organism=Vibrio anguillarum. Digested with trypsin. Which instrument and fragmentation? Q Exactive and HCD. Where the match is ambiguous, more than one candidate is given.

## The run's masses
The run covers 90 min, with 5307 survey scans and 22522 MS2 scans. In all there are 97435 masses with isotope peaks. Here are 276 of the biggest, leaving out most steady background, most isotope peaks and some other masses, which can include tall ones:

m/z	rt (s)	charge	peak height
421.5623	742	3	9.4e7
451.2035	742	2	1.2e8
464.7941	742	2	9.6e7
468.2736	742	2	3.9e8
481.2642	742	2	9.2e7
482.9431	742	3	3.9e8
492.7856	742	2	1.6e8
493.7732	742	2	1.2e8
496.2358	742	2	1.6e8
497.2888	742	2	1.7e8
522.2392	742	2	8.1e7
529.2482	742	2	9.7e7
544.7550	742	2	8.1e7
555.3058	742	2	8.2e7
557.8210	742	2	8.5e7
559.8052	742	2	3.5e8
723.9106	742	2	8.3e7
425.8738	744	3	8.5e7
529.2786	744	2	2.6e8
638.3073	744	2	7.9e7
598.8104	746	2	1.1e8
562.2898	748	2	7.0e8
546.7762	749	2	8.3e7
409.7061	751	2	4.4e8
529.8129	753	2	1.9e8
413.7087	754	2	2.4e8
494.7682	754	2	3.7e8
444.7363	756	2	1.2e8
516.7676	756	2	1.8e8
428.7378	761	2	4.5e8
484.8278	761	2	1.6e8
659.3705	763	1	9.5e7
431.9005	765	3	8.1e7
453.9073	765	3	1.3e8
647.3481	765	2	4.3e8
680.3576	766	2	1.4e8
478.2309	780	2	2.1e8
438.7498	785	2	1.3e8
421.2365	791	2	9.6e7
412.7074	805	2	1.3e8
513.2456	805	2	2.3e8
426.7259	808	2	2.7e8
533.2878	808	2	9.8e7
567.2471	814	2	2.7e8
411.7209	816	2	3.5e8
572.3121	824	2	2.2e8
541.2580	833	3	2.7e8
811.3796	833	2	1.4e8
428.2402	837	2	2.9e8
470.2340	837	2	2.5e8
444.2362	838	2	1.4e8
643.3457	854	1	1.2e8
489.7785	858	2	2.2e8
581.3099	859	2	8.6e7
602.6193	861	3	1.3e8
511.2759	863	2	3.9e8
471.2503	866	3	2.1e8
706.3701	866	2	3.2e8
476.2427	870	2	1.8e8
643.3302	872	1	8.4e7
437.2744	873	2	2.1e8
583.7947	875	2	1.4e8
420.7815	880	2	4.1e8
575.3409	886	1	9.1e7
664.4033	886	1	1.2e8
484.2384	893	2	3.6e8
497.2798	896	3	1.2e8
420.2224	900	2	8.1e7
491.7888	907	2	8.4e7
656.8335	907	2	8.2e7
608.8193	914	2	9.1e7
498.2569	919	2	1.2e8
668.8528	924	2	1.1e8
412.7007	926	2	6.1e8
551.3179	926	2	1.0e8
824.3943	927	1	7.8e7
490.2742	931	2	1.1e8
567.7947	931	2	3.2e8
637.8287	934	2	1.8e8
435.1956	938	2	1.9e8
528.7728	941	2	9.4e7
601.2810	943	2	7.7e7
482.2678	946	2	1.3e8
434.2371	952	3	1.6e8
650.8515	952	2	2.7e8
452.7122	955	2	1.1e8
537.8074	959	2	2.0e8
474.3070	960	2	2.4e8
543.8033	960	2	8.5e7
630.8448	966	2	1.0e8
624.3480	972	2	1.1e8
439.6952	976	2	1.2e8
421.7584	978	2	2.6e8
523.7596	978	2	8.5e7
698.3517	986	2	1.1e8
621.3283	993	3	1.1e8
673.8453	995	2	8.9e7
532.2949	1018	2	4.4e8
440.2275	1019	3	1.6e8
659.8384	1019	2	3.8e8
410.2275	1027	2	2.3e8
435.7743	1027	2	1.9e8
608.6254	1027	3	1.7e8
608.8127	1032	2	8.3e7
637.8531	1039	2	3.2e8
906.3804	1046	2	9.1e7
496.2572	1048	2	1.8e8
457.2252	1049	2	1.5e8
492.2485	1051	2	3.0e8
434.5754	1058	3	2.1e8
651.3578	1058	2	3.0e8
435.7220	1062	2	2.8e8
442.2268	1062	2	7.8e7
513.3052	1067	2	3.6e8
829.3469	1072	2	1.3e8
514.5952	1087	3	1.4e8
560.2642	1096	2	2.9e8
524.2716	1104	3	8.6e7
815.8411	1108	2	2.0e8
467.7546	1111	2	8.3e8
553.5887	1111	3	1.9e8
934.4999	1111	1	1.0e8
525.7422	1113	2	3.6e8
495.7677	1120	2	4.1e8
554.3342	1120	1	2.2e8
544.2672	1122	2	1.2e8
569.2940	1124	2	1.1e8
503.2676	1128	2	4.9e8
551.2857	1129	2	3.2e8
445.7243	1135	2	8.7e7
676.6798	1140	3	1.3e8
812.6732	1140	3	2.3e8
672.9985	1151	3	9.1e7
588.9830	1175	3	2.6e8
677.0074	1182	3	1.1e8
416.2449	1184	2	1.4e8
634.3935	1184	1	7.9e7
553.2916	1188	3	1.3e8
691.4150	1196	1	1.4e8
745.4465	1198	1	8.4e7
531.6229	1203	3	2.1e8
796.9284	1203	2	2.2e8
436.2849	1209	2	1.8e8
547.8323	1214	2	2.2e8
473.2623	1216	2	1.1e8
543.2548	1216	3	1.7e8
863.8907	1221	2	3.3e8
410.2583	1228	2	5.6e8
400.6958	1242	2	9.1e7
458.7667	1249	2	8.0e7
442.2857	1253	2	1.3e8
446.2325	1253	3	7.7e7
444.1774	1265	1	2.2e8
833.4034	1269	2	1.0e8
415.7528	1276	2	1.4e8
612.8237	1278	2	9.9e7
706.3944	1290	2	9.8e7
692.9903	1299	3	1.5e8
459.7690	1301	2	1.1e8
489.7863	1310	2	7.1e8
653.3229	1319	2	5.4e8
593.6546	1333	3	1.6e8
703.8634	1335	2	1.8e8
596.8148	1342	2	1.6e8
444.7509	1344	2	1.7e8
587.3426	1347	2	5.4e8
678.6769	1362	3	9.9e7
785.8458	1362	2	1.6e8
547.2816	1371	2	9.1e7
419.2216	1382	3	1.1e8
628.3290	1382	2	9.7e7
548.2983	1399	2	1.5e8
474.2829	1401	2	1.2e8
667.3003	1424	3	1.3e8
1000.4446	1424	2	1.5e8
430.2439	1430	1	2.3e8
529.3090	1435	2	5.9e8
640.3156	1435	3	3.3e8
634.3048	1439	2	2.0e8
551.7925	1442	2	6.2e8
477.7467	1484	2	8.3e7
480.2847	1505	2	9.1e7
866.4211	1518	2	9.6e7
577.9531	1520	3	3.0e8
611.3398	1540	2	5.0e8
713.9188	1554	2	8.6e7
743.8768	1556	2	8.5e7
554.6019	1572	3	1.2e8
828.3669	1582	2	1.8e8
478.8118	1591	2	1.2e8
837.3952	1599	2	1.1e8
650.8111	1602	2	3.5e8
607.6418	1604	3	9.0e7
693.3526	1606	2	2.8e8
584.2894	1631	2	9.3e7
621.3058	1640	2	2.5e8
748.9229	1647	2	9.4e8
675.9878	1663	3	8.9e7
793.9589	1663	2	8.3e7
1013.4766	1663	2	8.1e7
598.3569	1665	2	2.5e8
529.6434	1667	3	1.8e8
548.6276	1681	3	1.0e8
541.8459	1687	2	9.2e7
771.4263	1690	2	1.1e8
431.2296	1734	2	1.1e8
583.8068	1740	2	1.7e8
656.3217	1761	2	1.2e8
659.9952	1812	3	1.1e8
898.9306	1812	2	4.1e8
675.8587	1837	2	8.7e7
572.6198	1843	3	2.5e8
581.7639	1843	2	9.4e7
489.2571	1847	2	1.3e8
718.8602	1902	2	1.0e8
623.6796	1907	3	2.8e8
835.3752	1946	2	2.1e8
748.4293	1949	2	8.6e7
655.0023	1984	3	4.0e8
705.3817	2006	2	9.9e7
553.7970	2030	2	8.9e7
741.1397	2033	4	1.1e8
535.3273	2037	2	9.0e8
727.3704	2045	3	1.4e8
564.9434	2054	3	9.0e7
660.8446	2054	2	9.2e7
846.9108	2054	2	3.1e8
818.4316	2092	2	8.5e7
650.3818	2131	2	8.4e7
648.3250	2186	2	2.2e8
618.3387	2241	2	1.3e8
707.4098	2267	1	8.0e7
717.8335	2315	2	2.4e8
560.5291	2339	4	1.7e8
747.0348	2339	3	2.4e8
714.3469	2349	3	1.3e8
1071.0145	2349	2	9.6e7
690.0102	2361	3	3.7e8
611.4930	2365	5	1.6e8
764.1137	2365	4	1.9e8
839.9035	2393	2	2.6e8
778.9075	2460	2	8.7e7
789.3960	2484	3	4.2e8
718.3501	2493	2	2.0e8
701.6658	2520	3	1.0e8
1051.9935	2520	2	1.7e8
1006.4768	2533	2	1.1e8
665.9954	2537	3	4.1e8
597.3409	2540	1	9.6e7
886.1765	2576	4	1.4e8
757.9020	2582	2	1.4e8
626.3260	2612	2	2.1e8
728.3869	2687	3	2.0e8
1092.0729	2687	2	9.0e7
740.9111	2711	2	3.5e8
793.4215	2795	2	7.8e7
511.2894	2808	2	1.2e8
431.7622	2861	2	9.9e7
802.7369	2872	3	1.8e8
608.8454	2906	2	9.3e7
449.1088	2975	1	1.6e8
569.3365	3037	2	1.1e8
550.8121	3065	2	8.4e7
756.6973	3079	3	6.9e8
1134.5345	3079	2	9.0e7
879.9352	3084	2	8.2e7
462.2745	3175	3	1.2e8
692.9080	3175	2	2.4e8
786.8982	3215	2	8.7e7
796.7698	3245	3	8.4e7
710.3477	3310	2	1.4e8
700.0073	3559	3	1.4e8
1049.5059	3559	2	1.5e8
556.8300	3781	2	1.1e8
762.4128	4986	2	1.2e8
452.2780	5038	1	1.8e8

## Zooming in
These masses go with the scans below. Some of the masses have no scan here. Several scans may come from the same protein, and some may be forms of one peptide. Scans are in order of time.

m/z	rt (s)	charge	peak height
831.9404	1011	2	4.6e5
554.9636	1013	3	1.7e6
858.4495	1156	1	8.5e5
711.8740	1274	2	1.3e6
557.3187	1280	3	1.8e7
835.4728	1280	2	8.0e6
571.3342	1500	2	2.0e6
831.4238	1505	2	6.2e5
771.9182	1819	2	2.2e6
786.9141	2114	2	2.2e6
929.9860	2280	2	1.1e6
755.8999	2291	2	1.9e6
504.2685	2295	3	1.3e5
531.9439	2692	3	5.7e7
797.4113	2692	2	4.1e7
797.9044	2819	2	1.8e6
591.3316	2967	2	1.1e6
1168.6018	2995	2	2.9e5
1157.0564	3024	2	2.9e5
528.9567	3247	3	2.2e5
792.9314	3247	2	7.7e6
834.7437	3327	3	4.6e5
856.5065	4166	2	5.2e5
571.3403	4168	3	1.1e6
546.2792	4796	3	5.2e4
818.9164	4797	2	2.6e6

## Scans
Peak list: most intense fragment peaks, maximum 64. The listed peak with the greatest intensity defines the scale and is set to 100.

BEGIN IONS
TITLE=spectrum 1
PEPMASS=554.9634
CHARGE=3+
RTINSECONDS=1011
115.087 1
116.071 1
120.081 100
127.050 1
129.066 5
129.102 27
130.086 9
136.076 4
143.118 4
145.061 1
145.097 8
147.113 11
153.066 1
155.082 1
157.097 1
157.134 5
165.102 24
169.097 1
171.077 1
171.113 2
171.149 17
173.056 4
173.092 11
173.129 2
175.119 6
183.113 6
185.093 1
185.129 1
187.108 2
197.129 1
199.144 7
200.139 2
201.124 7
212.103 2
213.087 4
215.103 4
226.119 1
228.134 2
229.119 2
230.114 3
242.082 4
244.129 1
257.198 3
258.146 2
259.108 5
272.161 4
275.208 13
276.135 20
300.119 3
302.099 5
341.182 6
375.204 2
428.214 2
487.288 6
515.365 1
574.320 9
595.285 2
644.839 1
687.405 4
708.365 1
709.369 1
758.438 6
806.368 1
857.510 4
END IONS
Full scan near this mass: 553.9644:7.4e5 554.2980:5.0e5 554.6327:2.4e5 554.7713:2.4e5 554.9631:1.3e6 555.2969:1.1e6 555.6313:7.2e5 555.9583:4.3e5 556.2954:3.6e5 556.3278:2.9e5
Peptide: FQVDSTQVAISPDKK [0.99]
Protein: Outer membrane protein assembly factor BamA (bamA, A0AAW4ADS9)
What each peak is: immonium F 120.081, y1-H2O 129.102, y1-NH3 130.086, int(VA-CO) 143.118, y1 147.113, int(SP-CO) 157.097, int(AI-CO) 157.134, int(VA) 171.113, int(IS-CO) 173.129, int(IS-H2O) 183.113, int(SP) 185.093, int(AI) 185.129, y3-NH3++ 187.108, int(QV-CO) 200.139, int(IS) 201.124, int(TQ-H2O) 212.103, int(PD) 213.087, int(VD) 215.103, int(QV) 228.134, int(TQ) 230.114, int(DK) 244.129, y2-H2O 257.198, b2-NH3 259.108, int(AIS) 272.161, y2 275.208, b2 276.135, int(SPD) 300.119, int(PDK) 341.182, b3 375.204, int(SPDK) 428.214, y4 487.288, y5 574.320, y12++ 644.839, y6 687.405, y7 758.438, b7 806.368, y8 857.510

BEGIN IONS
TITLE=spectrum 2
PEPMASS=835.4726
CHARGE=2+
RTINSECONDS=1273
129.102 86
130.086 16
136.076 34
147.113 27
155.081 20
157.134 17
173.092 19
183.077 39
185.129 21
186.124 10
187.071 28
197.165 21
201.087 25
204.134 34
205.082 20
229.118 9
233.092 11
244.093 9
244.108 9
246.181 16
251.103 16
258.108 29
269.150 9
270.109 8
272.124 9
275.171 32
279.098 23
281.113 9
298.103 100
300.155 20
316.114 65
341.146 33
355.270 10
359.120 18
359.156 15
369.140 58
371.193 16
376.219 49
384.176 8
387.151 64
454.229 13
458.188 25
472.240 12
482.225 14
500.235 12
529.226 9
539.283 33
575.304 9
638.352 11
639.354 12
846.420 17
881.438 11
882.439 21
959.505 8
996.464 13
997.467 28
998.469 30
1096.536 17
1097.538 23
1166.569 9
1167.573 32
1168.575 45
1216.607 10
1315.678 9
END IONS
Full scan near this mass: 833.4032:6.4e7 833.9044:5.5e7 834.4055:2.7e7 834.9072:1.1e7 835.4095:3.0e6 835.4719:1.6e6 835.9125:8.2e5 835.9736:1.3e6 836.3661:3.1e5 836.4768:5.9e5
Peptide: KIIVEQLGVDEAEVK [0.90]
Protein: Acyl carrier protein (acpV, Q4VK22)
What each peak is: y1-H2O 129.102, y1-NH3 130.086, y1 147.113, y2 246.181, b3 355.270, y5 575.304, b12-H2O++ 639.354, y8 846.420, y9 959.505, y11 1216.607, y12 1315.678

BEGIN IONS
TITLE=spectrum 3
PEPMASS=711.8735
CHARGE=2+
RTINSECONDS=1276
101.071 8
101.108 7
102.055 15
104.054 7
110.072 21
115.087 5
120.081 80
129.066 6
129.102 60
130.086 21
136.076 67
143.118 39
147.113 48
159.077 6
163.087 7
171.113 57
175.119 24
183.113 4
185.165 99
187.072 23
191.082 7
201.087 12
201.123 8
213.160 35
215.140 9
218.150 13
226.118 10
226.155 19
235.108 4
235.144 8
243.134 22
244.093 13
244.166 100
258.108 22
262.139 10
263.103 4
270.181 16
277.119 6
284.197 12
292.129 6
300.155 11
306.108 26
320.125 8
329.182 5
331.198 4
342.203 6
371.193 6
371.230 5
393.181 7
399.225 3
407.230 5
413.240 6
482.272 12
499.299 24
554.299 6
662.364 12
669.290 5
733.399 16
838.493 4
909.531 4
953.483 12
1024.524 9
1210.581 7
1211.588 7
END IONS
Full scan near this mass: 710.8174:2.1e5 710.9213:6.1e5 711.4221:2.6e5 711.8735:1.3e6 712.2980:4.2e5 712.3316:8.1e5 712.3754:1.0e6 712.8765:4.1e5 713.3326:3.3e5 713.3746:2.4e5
Peptide: VLGEAGYAYPQVR [0.99]
Protein: Outer membrane protein assembly factor BamA (bamA, A0AAW4ADS9)
What each peak is: immonium Q 101.071, immonium E 102.055, immonium Y 136.076, y1 175.119, a2 185.165, b2 213.160, int(GEA) 258.108, b3 270.181, int(AGY) 292.129, int(LGE) 300.155, int(LGEA) 371.193, a4 371.230, b4 399.225, y4-NH3 482.272, y4 499.299, y5 662.364, y6 733.399, y8 953.483, y9 1024.524, y11 1210.581, y11 isotope 1211.588

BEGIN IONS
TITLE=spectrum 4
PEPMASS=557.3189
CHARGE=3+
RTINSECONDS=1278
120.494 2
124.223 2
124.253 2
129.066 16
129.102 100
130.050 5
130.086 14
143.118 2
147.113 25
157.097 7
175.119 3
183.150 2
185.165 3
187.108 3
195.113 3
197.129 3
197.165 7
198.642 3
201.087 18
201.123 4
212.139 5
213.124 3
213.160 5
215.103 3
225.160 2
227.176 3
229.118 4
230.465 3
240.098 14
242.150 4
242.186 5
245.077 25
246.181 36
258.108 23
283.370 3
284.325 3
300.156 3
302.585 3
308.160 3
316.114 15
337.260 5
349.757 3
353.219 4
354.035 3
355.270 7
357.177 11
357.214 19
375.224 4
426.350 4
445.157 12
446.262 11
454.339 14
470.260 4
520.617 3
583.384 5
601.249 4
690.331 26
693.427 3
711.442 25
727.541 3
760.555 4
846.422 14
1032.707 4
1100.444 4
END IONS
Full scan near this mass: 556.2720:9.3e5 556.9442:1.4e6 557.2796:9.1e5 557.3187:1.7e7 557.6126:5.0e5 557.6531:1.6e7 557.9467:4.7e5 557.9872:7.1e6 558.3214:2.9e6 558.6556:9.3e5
Same neutral mass as scan 2, in a different charge state and at about the same time. Recurring here: that scan's b3, y1, y2 and y8.
Peptide: KIIVEQLGVDEAEVK [0.99]
Protein: Acyl carrier protein (acpV, Q4VK22)
What each peak is: y1-H2O 129.102, y1-NH3 130.086, y1 147.113, b2-NH3 225.160, b2 242.186, y2 246.181, int(AEV) 300.156, int(DEA) 316.114, b3-H2O 337.260, b3 355.270, int(VEQ) 357.177, y3-H2O 357.214, y3 375.224, int(DEAE) 445.157, y4 446.262, b4 454.339, int(IVEQ) 470.260, b5 583.384, y6 690.331, b6-H2O 693.427, b6 711.442, y8 846.422

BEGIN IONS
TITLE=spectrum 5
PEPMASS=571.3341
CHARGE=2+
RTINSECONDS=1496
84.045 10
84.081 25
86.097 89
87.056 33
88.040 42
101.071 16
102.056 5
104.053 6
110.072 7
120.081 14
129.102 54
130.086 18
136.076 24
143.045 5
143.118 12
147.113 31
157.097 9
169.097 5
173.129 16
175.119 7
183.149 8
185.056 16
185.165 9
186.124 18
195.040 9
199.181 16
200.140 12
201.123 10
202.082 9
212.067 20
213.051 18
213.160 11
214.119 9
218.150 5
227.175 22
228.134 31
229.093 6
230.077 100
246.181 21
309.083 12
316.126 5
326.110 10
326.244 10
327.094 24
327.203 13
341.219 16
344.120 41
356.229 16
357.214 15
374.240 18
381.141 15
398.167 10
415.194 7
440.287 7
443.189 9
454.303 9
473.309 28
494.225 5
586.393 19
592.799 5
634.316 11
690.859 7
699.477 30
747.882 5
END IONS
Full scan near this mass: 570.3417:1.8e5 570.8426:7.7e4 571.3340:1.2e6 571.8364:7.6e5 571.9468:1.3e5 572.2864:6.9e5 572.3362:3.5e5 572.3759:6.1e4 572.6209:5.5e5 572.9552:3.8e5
Peptide: DNNVLIVQVK [0.99]
Protein: Outer membrane protein assembly factor BamA (bamA, A0AAW4ADS9)
What each peak is: immonium Q-NH3 84.045, immonium K-NH3 84.081, immonium L/I 86.097, immonium N 87.056, a1 88.040, immonium Q 101.071, y1-H2O 129.102, y1-NH3 130.086, y1 147.113, int(VL-CO) 185.165, int(NV-CO) 186.124, int(LI-CO) 199.181, int(VQ-CO) 200.140, a2 202.082, b2-H2O 212.067, b2-NH3 213.051, int(VL) 213.160, int(NV) 214.119, int(LI) 227.175, int(VQ) 228.134, int(NN) 229.093, b2 230.077, y2 246.181, a3 316.126, b3-H2O 326.110, int(VLI) 326.244, b3-NH3 327.094, int(NVL) 327.203, int(IVQ) 341.219, b3 344.120, y3-H2O 356.229, y3-NH3 357.214, y3 374.240, a4 415.194, int(NVLI) 440.287, b4 443.189, int(LIVQ) 454.303, y4 473.309, y5 586.393, y6 699.477

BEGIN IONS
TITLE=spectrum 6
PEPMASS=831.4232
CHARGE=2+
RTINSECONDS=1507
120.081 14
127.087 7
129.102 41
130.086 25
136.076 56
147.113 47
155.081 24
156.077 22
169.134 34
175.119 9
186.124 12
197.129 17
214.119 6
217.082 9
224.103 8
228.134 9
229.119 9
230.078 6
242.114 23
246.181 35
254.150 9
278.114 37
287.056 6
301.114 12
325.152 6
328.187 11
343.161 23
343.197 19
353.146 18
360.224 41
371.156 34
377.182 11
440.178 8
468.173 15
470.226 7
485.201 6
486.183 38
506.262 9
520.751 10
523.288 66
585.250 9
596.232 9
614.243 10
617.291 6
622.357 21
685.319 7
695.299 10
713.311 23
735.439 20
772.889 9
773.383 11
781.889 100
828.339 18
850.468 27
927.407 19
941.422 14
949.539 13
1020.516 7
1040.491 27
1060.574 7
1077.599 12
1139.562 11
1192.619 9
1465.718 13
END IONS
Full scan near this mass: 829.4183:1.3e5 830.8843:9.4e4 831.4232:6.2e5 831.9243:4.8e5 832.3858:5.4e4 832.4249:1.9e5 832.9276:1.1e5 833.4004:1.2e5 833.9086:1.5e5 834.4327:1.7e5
Peptide: VPGSEDQVDLVYNVK [0.99]
Protein: Outer membrane protein assembly factor BamA (bamA, A0AAW4ADS9)
What each peak is: int(PG-CO) 127.087, y1-H2O 129.102, y1-NH3 130.086, immonium Y 136.076, y1 147.113, int(PG) 155.081, a2 169.134, int(NV-CO) 186.124, b2 197.129, int(NV) 214.119, int(SE) 217.082, int(PGS-H2O) 224.103, int(QV) 228.134, int(DL) 229.119, int(PGS) 242.114, y2 246.181, b3 254.150, int(YN) 278.114, int(VDL) 328.187, int(DQV) 343.161, y3-NH3 343.197, y3 360.224, int(PGSE) 371.156, int(VYN) 377.182, b5 470.226, int(PGSED) 486.183, y4-NH3 506.262, y4 523.288, b6 585.250, int(PGSEDQ) 614.243, y5 622.357, a7 685.319, b7-H2O 695.299, b7 713.311, y6 735.439, y14-H2O++ 772.889, y14-NH3++ 773.383, y14++ 781.889, y7 850.468, b9 927.407, y8 949.539, b10 1040.491, y9-NH3 1060.574, y9 1077.599, b11 1139.562, y10 1192.619, y13 1465.718

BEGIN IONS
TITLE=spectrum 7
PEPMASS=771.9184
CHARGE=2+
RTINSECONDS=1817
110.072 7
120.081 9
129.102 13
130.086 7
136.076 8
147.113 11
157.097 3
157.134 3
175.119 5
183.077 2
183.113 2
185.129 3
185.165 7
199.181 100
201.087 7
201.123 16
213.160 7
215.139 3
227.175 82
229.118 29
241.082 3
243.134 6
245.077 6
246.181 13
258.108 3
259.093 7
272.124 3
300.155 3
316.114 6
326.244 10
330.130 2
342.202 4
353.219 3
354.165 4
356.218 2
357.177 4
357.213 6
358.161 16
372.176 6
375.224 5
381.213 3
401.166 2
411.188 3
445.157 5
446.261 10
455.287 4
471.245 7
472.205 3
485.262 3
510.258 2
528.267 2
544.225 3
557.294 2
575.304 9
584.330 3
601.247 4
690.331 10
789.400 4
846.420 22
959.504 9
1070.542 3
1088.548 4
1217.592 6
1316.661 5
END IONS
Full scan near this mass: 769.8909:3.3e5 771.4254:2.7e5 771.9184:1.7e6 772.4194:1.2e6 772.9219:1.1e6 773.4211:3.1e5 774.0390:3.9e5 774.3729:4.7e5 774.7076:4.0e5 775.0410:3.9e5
Relative to scan 2, the neutral mass is about 127.11 Da lighter. The peaks in common include that scan's y1, y2, y5, y8 and y9.
Peptide: IIVEQ[Deamidated]LGVDEAEVK [0.99]
Protein: Acyl carrier protein (acpV, Q4VK22)
What each peak is: y1-H2O 129.102, y1-NH3 130.086, y1 147.113, int(GV) 157.097, int(EA-H2O) 183.077, int(IV-CO) 185.165, a2 199.181, int(EA) 201.087, int(VE-CO) 201.123, int(IV) 213.160, int(Q[Deamidated]L-CO) 215.139, b2 227.175, int(VE) 229.118, int(EQ[Deamidated]-H2O) 241.082, int(Q[Deamidated]L) 243.134, int(DE) 245.077, y2 246.181, int(EQ[Deamidated]) 259.093, int(GVD) 272.124, int(Q[Deamidated]LG) 300.155, int(DEA) 316.114, b3 326.244, int(EAE) 330.130, int(IVE) 342.202, int(EQ[Deamidated]L-H2O) 354.165, y3-H2O 357.213, int(VEQ[Deamidated]) 358.161, int(EQ[Deamidated]L) 372.176, y3 375.224, int(GVDE) 401.166, int(DEAE) 445.157, y4 446.261, b4 455.287, int(IVEQ[Deamidated]) 471.245, y5-H2O 557.294, y5 575.304, b5 584.330, y6 690.331, y7 789.400, y8 846.420, y9 959.504, y10-H2O 1070.542, y10 1088.548, y11 1217.592, y12 1316.661

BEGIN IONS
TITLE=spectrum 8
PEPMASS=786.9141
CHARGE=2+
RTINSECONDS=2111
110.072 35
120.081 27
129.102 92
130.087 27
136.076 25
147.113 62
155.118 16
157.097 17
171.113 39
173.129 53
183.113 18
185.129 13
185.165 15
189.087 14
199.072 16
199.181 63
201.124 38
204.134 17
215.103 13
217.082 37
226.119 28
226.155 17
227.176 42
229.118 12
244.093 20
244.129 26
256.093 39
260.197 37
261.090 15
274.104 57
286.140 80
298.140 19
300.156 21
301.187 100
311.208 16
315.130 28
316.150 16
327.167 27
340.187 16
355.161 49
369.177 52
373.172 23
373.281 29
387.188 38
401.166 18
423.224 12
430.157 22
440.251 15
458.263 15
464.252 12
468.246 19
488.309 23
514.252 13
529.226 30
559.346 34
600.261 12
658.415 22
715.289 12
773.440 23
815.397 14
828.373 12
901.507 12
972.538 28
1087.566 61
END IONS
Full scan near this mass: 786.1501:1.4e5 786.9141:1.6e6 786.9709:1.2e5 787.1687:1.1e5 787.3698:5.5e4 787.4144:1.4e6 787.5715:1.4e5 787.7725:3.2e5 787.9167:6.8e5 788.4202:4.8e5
Peptide: IGDTVDAQDVADIIK [0.99]
Protein: Outer membrane protein assembly factor BamA (bamA, A0AAW4ADS9)
What each peak is: y1-H2O 129.102, y1-NH3 130.087, y1 147.113, b2 171.113, int(GDT-H2O) 256.093, y2 260.197, int(GDT) 274.104, b3 286.140, int(DTV-H2O) 298.140, int(ADI) 300.156, int(DAQ) 315.130, int(DTV) 316.150, b4-H2O 369.177, int(GDTV) 373.172, y3 373.281, b4 387.188, int(DVAD) 401.166, int(DAQD) 430.157, b5-H2O 468.246, y4 488.309, y5 559.346, y6 658.415, y7 773.440, y8 901.507, y9 972.538, y10 1087.566

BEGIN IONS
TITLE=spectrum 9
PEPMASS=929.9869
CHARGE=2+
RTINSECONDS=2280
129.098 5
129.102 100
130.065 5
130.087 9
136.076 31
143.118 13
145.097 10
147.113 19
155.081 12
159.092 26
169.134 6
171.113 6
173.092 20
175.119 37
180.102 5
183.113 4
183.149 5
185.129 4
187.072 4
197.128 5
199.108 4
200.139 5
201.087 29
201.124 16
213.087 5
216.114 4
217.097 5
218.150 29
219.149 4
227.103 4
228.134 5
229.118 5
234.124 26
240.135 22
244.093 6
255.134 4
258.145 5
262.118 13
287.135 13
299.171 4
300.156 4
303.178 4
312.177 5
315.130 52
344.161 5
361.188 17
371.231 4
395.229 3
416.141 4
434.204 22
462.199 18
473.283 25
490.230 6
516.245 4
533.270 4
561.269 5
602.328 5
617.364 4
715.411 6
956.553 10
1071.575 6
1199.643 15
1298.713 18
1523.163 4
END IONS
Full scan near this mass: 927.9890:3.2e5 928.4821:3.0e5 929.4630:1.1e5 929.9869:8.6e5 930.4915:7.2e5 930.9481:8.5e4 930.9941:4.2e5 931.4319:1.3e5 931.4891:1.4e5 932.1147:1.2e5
Peptide: AENFVVQDIQIEGLQR [0.99]
Protein: Outer membrane protein assembly factor BamA (bamA, A0AAW4ADS9)
What each peak is: a2 173.092, y1 175.119, b2 201.087, a3 287.135, int(GLQ) 299.171, int(IEG) 300.156, y2 303.178, b3 315.130, int(NFV) 361.188, a4 434.204, b4 462.199, y4 473.283, int(ENFV) 490.230, a5 533.270, b5 561.269, y5 602.328, y6 715.411, y8 956.553, y9 1071.575, y10 1199.643, y11 1298.713

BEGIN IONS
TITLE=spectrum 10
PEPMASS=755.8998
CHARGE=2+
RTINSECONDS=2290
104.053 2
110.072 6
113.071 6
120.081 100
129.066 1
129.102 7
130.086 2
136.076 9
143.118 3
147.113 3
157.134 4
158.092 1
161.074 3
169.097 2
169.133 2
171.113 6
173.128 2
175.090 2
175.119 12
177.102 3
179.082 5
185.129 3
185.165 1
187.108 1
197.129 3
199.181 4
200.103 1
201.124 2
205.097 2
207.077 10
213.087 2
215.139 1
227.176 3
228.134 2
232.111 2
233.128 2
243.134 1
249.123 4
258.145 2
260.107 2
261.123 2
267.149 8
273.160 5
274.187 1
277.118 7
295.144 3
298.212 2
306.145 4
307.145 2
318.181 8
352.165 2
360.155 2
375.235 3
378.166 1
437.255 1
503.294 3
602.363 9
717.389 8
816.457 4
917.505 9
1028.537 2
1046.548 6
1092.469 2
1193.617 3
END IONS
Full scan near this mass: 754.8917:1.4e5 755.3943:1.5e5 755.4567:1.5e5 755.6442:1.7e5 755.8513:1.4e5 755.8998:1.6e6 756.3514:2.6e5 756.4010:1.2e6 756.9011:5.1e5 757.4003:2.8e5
Peptide: LGFFETVDVQTVR [0.99]
Protein: Outer membrane protein assembly factor BamA (bamA, A0AAW4ADS9)
What each peak is: immonium F 120.081, a2 143.118, y1-NH3 158.092, b2 171.113, int(TV-CO) 173.128, y1 175.119, int(GF-CO) 177.102, int(TV) 201.124, int(GF) 205.097, int(VQ) 228.134, int(FE-CO) 249.123, int(FF-CO) 267.149, y2 274.187, int(FE) 277.118, int(FF) 295.144, b3 318.181, int(GFF) 352.165, int(FET-H2O) 360.155, y3 375.235, int(FET) 378.166, y4 503.294, y5 602.363, y6 717.389, y7 816.457, y8 917.505, y9-H2O 1028.537, y9 1046.548, y10 1193.617

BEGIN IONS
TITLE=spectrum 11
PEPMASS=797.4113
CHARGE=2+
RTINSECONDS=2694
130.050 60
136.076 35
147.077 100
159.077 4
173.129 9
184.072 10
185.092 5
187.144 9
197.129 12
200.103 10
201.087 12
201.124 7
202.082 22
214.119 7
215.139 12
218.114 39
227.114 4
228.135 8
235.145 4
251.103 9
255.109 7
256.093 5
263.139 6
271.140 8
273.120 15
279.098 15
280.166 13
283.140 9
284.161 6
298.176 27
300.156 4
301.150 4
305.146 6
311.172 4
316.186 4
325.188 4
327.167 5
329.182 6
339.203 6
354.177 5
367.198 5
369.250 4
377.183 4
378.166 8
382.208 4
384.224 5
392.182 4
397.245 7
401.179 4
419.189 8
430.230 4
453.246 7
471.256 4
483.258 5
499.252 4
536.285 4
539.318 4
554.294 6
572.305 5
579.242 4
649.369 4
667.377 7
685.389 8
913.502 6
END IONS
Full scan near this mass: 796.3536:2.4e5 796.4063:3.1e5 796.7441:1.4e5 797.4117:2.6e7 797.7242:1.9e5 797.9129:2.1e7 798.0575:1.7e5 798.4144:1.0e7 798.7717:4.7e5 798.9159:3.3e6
Peptide: ITTVQAAIDYVNSAQ [0.99]
Protein: Acyl carrier protein (acpV, Q4VK22)
What each peak is: y1-NH3 130.050, immonium Y 136.076, y1 147.077, int(SA) 159.077, int(TV-CO) 173.129, int(NS-H2O) 184.072, a2 187.144, b2-H2O 197.129, y2-H2O 200.103, y2-NH3 201.087, int(TV) 201.124, int(NS) 202.082, int(VN) 214.119, b2 215.139, y2 218.114, int(VQ) 228.135, int(YV-CO) 235.145, int(DY-CO) 251.103, int(NSA-H2O) 255.109, int(YV) 263.139, int(QAA) 271.140, int(NSA) 273.120, int(DY) 279.098, int(VNS-H2O) 283.140, b3-H2O 298.176, int(AID) 300.156, int(VNS) 301.150, y3 305.146, int(TVQ-H2O) 311.172, b3 316.186, int(TVQ) 329.182, int(YVN) 377.183, int(DYV) 378.166, int(QAAI) 384.224, int(IDY) 392.182, b4-H2O 397.245, y4-H2O 401.179, y4 419.189, int(TTVQ) 430.230, b7-H2O 667.377, b7 685.389, b9 913.502

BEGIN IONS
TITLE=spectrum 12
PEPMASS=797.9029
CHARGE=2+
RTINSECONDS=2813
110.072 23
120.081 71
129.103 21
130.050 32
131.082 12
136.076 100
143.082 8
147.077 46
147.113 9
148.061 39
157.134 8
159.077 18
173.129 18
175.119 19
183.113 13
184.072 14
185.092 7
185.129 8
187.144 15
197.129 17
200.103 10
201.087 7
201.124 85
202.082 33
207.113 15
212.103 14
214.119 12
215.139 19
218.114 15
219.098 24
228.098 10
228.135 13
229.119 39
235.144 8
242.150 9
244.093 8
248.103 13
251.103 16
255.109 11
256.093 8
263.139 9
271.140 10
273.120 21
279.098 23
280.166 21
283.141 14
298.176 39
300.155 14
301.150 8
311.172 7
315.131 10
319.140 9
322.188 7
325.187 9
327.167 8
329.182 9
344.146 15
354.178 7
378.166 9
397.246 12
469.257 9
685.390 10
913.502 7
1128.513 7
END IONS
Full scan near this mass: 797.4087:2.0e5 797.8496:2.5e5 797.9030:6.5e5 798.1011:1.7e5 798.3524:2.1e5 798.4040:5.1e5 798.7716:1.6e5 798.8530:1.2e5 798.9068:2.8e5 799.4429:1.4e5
Peptide: ITTVQAAIDYVNSAQ[Deamidated] [0.45]; or ITTVQAAIDYVN[Deamidated]SAQ [0.40]
The site of the modification is ambiguous.
Protein: Acyl carrier protein (acpV, Q4VK22)
What each peak is (best match): y1-H2O 130.050, immonium Y 136.076, y1 148.061, a2 187.144, b2-H2O 197.129, y2-H2O 201.087, b2 215.139, y2 219.098, int(NSA-H2O) 255.109, int(QAA) 271.140, int(NSA) 273.120, int(VNS-H2O) 283.141, b3-H2O 298.176, int(AID) 300.155, int(VNS) 301.150, int(TVQ-H2O) 311.172, int(TVQ) 329.182, int(DYV) 378.166, b4-H2O 397.246, b7 685.390, b9 913.502

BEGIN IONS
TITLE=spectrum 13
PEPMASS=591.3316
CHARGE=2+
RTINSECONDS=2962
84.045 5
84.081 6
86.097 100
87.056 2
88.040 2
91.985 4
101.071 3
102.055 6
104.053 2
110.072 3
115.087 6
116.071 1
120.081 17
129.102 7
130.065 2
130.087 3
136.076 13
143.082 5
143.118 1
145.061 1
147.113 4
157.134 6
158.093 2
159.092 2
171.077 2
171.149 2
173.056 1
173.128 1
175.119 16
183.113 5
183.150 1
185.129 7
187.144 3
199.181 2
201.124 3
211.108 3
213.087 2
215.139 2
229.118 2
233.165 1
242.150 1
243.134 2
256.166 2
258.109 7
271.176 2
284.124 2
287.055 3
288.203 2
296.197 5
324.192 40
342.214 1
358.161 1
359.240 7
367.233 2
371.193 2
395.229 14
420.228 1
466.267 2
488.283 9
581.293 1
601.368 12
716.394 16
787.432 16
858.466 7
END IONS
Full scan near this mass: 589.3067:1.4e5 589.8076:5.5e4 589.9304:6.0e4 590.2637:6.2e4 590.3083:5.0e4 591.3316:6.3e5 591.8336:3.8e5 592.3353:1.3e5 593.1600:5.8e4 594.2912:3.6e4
Peptide: [Gln->pyro-Glu]-QVLAADIEALR [0.99]
Protein: Outer membrane protein assembly factor BamA (bamA, A0AAW4ADS9)
What each peak is: a1 84.045, immonium L/I 86.097, immonium D 88.040, immonium Q 101.071, immonium E 102.055, int(AA-CO) 115.087, int(AA) 143.082, int(LA-CO) 157.134, y1-NH3 158.093, y1 175.119, a2 183.113, int(LA) 185.129, int(DI-CO) 201.124, b2 211.108, int(IE-CO) 215.139, int(DI) 229.118, int(IE) 243.134, int(LAA) 256.166, int(AAD) 258.109, y2-NH3 271.176, y2 288.203, a3 296.197, b3 324.192, y3-NH3 342.214, int(DIE) 358.161, y3 359.240, a4 367.233, int(LAAD) 371.193, b4 395.229, b5 466.267, y4 488.283, b6 581.293, y5 601.368, y6 716.394, y7 787.432, y8 858.466

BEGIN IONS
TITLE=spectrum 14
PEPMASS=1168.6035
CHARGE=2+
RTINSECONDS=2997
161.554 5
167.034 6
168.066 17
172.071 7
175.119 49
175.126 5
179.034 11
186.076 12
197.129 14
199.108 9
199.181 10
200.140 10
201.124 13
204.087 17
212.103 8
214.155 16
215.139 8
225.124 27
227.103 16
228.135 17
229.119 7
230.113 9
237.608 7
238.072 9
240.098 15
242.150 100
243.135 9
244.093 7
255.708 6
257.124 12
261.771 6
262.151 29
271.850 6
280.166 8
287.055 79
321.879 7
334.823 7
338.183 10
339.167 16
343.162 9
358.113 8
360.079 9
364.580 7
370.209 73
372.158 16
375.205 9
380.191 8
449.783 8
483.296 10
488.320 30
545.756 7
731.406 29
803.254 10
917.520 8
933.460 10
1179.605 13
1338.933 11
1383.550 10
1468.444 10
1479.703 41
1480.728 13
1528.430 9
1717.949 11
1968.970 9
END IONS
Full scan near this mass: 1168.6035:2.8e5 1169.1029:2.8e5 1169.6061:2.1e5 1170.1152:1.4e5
Peptide: IQQINFIGNEVFSDQDLLSR [0.99]
Protein: Outer membrane protein assembly factor BamA (bamA, A0AAW4ADS9)
What each peak is: int(GN) 172.071, y1 175.119, int(IN-CO) 200.140, int(LS) 201.124, a2 214.155, b2-NH3 225.124, int(IN) 228.135, int(EV) 229.119, b2 242.150, int(NE) 244.093, int(QQ) 257.124, y2 262.151, int(NEV) 343.162, b3 370.209, int(INF) 375.205, b4 483.296, y4 488.320, y6 731.406, y8 933.460, y10 1179.605, y13 1479.703

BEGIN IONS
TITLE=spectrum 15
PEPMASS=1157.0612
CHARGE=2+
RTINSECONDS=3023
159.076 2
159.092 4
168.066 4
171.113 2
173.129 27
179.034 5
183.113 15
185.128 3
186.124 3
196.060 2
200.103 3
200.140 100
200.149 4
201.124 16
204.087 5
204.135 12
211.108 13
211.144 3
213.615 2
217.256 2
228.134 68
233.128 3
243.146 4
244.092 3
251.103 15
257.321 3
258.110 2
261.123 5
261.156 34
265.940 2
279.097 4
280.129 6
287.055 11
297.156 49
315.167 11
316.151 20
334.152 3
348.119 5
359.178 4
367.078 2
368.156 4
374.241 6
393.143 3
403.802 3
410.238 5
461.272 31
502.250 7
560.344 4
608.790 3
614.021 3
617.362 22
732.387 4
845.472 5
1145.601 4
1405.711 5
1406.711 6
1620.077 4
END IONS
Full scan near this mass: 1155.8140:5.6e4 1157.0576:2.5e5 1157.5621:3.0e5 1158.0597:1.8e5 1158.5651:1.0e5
Peptide: NISLDYSDPYWNLDGVSLGGK [0.99]
Protein: Outer membrane protein assembly factor BamA (bamA, A0AAW4ADS9)
What each peak is: immonium W 159.092, int(LG) 171.113, int(IS-CO) 173.129, int(IS-H2O) 183.113, y2-H2O 186.124, a2 200.140, int(IS) 201.124, y2 204.135, b2-NH3 211.108, b2 228.134, int(PY-CO) 233.128, y3-H2O 243.146, int(YS) 251.103, int(PY) 261.123, y3 261.156, int(DY) 279.097, b3-H2O 297.156, b3 315.167, int(SLD) 316.151, y4 374.241, b4-H2O 410.238, y5 461.272, y6 560.344, y7 617.362, y8 732.387, y9 845.472, y11 1145.601, y13 1405.711, y13 isotope 1406.711

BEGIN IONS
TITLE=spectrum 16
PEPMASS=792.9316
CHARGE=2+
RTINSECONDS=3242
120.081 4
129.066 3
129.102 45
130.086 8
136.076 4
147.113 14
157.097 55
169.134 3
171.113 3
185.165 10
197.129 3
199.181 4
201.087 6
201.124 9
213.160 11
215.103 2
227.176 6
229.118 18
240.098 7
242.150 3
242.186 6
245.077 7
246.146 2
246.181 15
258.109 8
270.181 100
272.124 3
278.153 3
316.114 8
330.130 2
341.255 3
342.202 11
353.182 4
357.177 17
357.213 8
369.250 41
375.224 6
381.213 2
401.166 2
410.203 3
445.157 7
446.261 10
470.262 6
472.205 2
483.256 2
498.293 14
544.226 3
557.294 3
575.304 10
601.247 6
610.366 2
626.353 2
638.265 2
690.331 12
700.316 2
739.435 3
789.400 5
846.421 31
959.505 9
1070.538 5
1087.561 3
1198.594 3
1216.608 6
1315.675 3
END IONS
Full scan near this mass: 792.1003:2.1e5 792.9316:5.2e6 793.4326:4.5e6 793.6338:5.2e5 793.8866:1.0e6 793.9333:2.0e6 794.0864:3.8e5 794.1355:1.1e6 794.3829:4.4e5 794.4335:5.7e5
Relative to scan 7, the neutral mass is about 42.03 Da heavier. Recurring here: scan 7's y2, y3, y4, y5, y6, y7, y8 and y9. Moved by the same mass: that scan's b5 to 626.353.
Peptide: [Carbamyl]-IIVEQLGVDEAEVK [0.90]
Protein: Acyl carrier protein (acpV, Q4VK22)
What each peak is: a1 129.102, y1-NH3 130.086, y1 147.113, b1 157.097, int(LG) 171.113, int(IV-CO) 185.165, int(EA) 201.087, int(VE-CO) 201.124, int(IV) 213.160, int(VD) 215.103, int(VE) 229.118, int(EQ-H2O) 240.098, int(QL) 242.150, a2 242.186, int(DE) 245.077, y2 246.181, int(EQ) 258.109, b2 270.181, int(GVD) 272.124, int(DEA) 316.114, int(EAE) 330.130, a3 341.255, int(IVE) 342.202, int(VEQ) 357.177, y3-H2O 357.213, b3 369.250, y3 375.224, int(GVDE) 401.166, int(DEAE) 445.157, y4 446.261, int(IVEQ) 470.262, b4 498.293, y5-H2O 557.294, y5 575.304, b5 626.353, y6 690.331, b6 739.435, y7 789.400, y8 846.421, y9 959.505, y10-NH3 1070.538, y10 1087.561, y11-H2O 1198.594, y11 1216.608, y12 1315.675

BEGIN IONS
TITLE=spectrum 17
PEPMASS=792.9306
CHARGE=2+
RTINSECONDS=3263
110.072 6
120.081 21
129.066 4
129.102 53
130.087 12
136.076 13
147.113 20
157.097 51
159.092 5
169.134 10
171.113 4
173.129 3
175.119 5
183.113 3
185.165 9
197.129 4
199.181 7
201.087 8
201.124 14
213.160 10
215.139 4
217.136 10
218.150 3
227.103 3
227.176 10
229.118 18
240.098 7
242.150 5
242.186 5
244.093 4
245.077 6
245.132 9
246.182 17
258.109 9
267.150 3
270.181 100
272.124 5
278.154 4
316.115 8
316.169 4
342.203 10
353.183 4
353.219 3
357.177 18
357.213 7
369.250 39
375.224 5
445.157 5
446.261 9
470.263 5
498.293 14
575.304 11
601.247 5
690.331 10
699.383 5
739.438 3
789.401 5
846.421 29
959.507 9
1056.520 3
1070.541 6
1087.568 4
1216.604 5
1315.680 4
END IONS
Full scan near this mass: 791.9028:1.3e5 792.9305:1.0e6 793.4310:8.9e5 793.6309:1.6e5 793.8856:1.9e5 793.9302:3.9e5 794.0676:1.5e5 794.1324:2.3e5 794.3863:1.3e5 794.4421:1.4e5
The same precursor as scan 16 and at about the same time. Shared peaks include that scan's y5, y6, y7, y8, y9, y10, y11 and y12.
Peptide: [Carbamyl]-IIVEQLGVDEAEVK [0.90]
Protein: Acyl carrier protein (acpV, Q4VK22)
What each peak is: a1 129.102, y1-NH3 130.087, y1 147.113, b1 157.097, int(LG) 171.113, int(IV-CO) 185.165, int(EA) 201.087, int(VE-CO) 201.124, int(IV) 213.160, int(VE) 229.118, int(EQ-H2O) 240.098, int(QL) 242.150, a2 242.186, int(DE) 245.077, y2 246.182, int(EQ) 258.109, b2 270.181, int(GVD) 272.124, int(DEA) 316.115, int(IVE) 342.203, int(VEQ) 357.177, y3-H2O 357.213, b3 369.250, y3 375.224, int(DEAE) 445.157, y4 446.261, int(IVEQ) 470.263, b4 498.293, y5 575.304, y6 690.331, b6 739.438, y7 789.401, y8 846.421, y9 959.507, y10-NH3 1070.541, y10 1087.568, y11 1216.604, y12 1315.680

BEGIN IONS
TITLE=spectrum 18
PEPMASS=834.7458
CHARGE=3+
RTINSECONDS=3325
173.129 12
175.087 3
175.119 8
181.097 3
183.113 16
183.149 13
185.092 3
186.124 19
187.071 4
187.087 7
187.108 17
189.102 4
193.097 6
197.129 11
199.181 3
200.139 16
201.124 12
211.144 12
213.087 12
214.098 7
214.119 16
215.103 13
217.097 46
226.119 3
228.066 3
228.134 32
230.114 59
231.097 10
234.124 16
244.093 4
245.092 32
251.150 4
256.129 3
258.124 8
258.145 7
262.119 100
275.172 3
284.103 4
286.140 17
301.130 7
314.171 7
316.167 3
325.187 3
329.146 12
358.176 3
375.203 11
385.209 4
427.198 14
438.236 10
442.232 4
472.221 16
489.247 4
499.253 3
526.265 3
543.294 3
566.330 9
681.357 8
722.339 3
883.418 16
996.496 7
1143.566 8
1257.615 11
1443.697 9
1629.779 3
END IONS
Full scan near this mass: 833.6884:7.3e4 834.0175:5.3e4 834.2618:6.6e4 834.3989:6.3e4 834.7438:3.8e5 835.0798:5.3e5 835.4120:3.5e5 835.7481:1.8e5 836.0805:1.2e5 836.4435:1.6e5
Peptide: FNLNVDVAWWNFLSDDKYQK [0.99]
Protein: Outer membrane protein assembly factor BamA (bamA, A0AAW4ADS9)
What each peak is: a2 234.124, b2-NH3 245.092, y2-NH3 258.145, b2 262.119, y2 275.172, int(DVA) 286.140, int(VDV) 314.171, int(NVD) 329.146, b3-NH3 358.176, b3 375.203, int(VDVA) 385.209, y3 438.236, int(LNVD) 442.232, b4-NH3 472.221, b4 489.247, y4 566.330, y5 681.357, y7 883.418, y8 996.496, y9 1143.566, y10 1257.615, y11 1443.697, y12 1629.779

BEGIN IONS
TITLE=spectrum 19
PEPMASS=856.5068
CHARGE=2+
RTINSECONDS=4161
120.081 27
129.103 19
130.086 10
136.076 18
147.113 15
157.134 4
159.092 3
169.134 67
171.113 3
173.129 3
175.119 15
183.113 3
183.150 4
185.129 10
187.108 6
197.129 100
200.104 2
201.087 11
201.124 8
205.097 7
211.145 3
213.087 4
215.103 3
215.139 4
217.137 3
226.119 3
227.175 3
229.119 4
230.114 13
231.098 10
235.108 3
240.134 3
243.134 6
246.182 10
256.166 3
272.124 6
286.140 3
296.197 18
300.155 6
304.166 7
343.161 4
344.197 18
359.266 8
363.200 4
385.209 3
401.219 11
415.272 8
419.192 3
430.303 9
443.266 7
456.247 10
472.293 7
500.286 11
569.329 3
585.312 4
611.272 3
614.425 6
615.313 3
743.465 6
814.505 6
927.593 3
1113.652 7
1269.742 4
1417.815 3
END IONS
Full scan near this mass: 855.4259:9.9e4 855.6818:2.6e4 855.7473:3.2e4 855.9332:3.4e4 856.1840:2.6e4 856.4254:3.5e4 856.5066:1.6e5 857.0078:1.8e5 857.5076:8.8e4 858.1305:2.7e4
Peptide: VPVFGVDALAEALALVK [0.99]
Protein: Autoinducer 2-binding periplasmic protein LuxP (mglB, A0A191W3L0)
What each peak is: immonium F 120.081, y1-H2O 129.103, y1-NH3 130.086, y1 147.113, int(AL-CO) 157.134, a2 169.134, int(AL) 185.129, int(VD-CO) 187.108, b2 197.129, int(AE) 201.087, int(FG) 205.097, int(VD) 215.103, y2 246.182, int(ALA) 256.166, int(GVD) 272.124, int(VDA) 286.140, b3 296.197, int(DAL) 300.155, int(VFG) 304.166, int(GVDA) 343.161, int(PVF) 344.197, y3 359.266, int(ALAE) 385.209, int(PVFG) 401.219, a4 415.272, int(FGVD) 419.192, y4 430.303, b4 443.266, a5 472.293, b5 500.286, y6 614.425, int(PVFGVD) 615.313, y7 743.465, y8 814.505, y9 927.593, y11 1113.652, y13 1269.742

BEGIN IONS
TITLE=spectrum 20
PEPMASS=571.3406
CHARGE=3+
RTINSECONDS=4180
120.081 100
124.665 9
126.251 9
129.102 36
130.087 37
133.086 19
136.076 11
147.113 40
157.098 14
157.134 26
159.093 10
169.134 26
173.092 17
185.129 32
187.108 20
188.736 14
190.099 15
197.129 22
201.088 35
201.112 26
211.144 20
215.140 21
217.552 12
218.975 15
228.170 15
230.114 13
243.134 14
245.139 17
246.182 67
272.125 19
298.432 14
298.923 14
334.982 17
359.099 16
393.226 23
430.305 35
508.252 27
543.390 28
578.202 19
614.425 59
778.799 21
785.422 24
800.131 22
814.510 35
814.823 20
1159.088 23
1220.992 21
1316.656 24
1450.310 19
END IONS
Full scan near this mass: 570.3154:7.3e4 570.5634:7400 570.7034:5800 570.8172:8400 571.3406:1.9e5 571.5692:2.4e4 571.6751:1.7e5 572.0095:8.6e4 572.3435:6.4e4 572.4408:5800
The same neutral mass as scan 19, at another charge and at about the same time. Recurring here: that scan's b2, y1, y2, y4, y6 and y8.
Peptide: VPVFGVDALAEALALVK [0.99]
Protein: Autoinducer 2-binding periplasmic protein LuxP (mglB, A0A191W3L0)
What each peak is: immonium F 120.081, y1-H2O 129.102, y1-NH3 130.087, y1 147.113, a2 169.134, b2 197.129, y2-H2O 228.170, y2 246.182, int(GVD) 272.125, y4 430.305, y5 543.390, y6 614.425, b8 785.422, y8 814.510

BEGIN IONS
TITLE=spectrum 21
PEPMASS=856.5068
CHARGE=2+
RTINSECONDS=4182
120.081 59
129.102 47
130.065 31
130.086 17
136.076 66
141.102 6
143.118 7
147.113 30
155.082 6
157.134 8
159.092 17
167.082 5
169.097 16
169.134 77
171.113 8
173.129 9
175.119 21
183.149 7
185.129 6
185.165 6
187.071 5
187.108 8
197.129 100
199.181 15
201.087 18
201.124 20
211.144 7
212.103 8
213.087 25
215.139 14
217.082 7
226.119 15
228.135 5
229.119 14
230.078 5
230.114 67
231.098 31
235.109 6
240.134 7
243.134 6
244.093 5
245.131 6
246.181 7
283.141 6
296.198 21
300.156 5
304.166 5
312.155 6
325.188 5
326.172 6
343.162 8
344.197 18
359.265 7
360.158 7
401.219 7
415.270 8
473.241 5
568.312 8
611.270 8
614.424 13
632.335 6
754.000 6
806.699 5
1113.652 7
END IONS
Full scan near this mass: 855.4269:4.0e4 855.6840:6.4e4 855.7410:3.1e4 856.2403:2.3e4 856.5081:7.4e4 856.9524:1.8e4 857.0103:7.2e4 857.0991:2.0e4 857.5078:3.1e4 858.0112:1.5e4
The same precursor as scan 19 and at about the same time. Recurring here: scan 19's b2, b3, y1, y2, y3, y6 and y11.
Peptide: VPVFGVDALAEALALVK [0.90]
Protein: Autoinducer 2-binding periplasmic protein LuxP (mglB, A0A191W3L0)
What each peak is: immonium F 120.081, y1-H2O 129.102, y1-NH3 130.086, y1 147.113, a2 169.134, b2 197.129, y2 246.181, b3 296.198, int(DAL) 300.156, int(VFG) 304.166, int(GVDA) 343.162, int(PVF) 344.197, y3 359.265, int(PVFG) 401.219, y6 614.424, y11 1113.652

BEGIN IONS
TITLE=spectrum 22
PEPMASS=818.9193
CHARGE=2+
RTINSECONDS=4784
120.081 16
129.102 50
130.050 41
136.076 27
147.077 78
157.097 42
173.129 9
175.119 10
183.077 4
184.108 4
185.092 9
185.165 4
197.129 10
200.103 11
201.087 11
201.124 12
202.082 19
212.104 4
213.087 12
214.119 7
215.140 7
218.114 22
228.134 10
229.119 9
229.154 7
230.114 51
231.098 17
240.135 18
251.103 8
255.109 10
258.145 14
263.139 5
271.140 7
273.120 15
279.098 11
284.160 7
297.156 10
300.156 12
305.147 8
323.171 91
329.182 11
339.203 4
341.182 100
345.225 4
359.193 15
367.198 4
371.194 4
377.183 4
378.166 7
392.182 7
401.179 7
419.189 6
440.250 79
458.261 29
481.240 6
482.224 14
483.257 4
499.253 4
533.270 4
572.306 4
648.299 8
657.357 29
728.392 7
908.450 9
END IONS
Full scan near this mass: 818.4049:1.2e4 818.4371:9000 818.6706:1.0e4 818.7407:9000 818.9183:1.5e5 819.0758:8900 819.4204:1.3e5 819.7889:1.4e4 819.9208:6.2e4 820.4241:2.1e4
Compared with scan 11, the neutral mass is about 43.02 Da heavier. Recurring here: that scan's y1, y2, y3 and y4. Moved by the same mass: scan 11's b3 to 359.193, b7 to 728.392.
Peptide: [Carbamyl]-ITTVQAAIDYVNSAQ [0.90]
Protein: Acyl carrier protein (acpV, Q4VK22)
What each peak is: a1 129.102, y1-NH3 130.050, immonium Y 136.076, y1 147.077, b1 157.097, int(TV-CO) 173.129, y2-H2O 200.103, y2-NH3 201.087, int(TV) 201.124, int(NS) 202.082, int(VN) 214.119, y2 218.114, int(VQ) 228.134, int(ID) 229.119, b2-H2O 240.135, int(DY-CO) 251.103, int(NSA-H2O) 255.109, b2 258.145, int(YV) 263.139, int(QAA) 271.140, int(NSA) 273.120, int(DY) 279.098, int(AID) 300.156, y3 305.147, int(TVQ) 329.182, b3-H2O 341.182, b3 359.193, int(AAID) 371.194, int(YVN) 377.183, int(DYV) 378.166, int(IDY) 392.182, y4-H2O 401.179, y4 419.189, b4-H2O 440.250, b4 458.261, b6 657.357, b7 728.392

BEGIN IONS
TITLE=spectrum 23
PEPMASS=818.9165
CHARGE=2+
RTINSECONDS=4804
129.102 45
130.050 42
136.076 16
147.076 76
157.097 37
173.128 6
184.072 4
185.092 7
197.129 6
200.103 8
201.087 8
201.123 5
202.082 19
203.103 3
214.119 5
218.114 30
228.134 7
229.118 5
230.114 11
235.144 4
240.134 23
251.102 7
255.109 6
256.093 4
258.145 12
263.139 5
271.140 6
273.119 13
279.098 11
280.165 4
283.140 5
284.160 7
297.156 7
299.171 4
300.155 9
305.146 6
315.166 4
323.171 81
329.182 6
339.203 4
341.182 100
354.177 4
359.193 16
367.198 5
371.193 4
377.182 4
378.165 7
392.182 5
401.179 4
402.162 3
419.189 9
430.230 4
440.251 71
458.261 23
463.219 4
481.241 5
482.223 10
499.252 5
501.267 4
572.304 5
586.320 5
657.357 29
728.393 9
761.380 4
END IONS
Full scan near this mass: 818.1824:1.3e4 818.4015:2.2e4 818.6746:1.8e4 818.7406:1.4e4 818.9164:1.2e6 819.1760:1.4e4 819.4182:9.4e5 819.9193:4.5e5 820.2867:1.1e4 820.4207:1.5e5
Same precursor as scan 22 and at about the same time. The peaks in common include that scan's b3, b4, b6, b7, y1, y2, y3 and y4.
Peptide: [Carbamyl]-ITTVQAAIDYVNSAQ [0.90]
Protein: Acyl carrier protein (acpV, Q4VK22)
What each peak is: a1 129.102, y1-NH3 130.050, immonium Y 136.076, y1 147.076, b1 157.097, int(TV-CO) 173.128, int(NS-H2O) 184.072, int(TT-H2O) 185.092, y2-H2O 200.103, y2-NH3 201.087, int(TV) 201.123, int(NS) 202.082, int(TT) 203.103, int(VN) 214.119, y2 218.114, int(VQ) 228.134, int(ID) 229.118, int(YV-CO) 235.144, b2-H2O 240.134, int(DY-CO) 251.102, int(NSA-H2O) 255.109, b2 258.145, int(YV) 263.139, int(QAA) 271.140, int(NSA) 273.119, int(DY) 279.098, int(VQA) 299.171, int(AID) 300.155, y3 305.146, int(TVQ) 329.182, b3-H2O 341.182, b3 359.193, int(AAID) 371.193, int(YVN) 377.182, int(DYV) 378.165, int(IDY) 392.182, y4-H2O 401.179, y4-NH3 402.162, y4 419.189, int(TTVQ) 430.230, b4-H2O 440.251, b4 458.261, int(AIDY) 463.219, b5 586.320, b6 657.357, b7 728.393

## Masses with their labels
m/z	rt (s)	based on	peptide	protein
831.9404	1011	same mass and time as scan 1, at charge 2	FQVDSTQVAISPDKK	bamA
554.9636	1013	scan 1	FQVDSTQVAISPDKK	bamA
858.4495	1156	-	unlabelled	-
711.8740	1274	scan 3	VLGEAGYAYPQVR	bamA
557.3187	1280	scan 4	KIIVEQLGVDEAEVK	acpV
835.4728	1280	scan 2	KIIVEQLGVDEAEVK	acpV
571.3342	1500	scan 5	DNNVLIVQVK	bamA
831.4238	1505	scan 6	VPGSEDQVDLVYNVK	bamA
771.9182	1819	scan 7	IIVEQ[Deamidated]LGVDEAEVK	acpV
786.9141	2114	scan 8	IGDTVDAQDVADIIK	bamA
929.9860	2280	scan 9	AENFVVQDIQIEGLQR	bamA
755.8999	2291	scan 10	LGFFETVDVQTVR	bamA
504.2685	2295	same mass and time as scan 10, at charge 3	LGFFETVDVQTVR	bamA
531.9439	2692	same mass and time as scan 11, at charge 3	ITTVQAAIDYVNSAQ	acpV
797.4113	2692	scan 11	ITTVQAAIDYVNSAQ	acpV
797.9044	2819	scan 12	ITTVQAAIDYVNSAQ[Deamidated] (site uncertain)	acpV
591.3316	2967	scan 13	[Gln->pyro-Glu]-QVLAADIEALR	bamA
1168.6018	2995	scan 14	IQQINFIGNEVFSDQDLLSR	bamA
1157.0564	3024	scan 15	NISLDYSDPYWNLDGVSLGGK	bamA
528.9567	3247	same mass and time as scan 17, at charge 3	[Carbamyl]-IIVEQLGVDEAEVK	acpV
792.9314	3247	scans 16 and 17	[Carbamyl]-IIVEQLGVDEAEVK	acpV
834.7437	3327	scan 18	FNLNVDVAWWNFLSDDKYQK	bamA
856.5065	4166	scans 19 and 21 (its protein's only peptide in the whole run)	VPVFGVDALAEALALVK	mglB (rests on one peptide)
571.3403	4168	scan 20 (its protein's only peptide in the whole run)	VPVFGVDALAEALALVK	mglB (rests on one peptide)
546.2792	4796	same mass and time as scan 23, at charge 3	[Carbamyl]-ITTVQAAIDYVNSAQ	acpV
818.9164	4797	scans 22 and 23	[Carbamyl]-ITTVQAAIDYVNSAQ	acpV

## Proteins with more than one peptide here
- Scans 1, 3, 5, 6, 8, 9, 10, 13, 14, 15 and 18: 11 peptides of Outer membrane protein assembly factor BamA (bamA, A0AAW4ADS9). These scans cover residues 21-36, 50-64, 80-89, 177-227, 238-252, 311-323, 392-419 and 468-488 of its 810 residues.
- Scans 2, 4, 7, 11, 12, 16, 17, 22 and 23: 3 peptides of Acyl carrier protein (acpV, Q4VK22). These scans cover residues 10-24 and 63-77 of its 77 residues.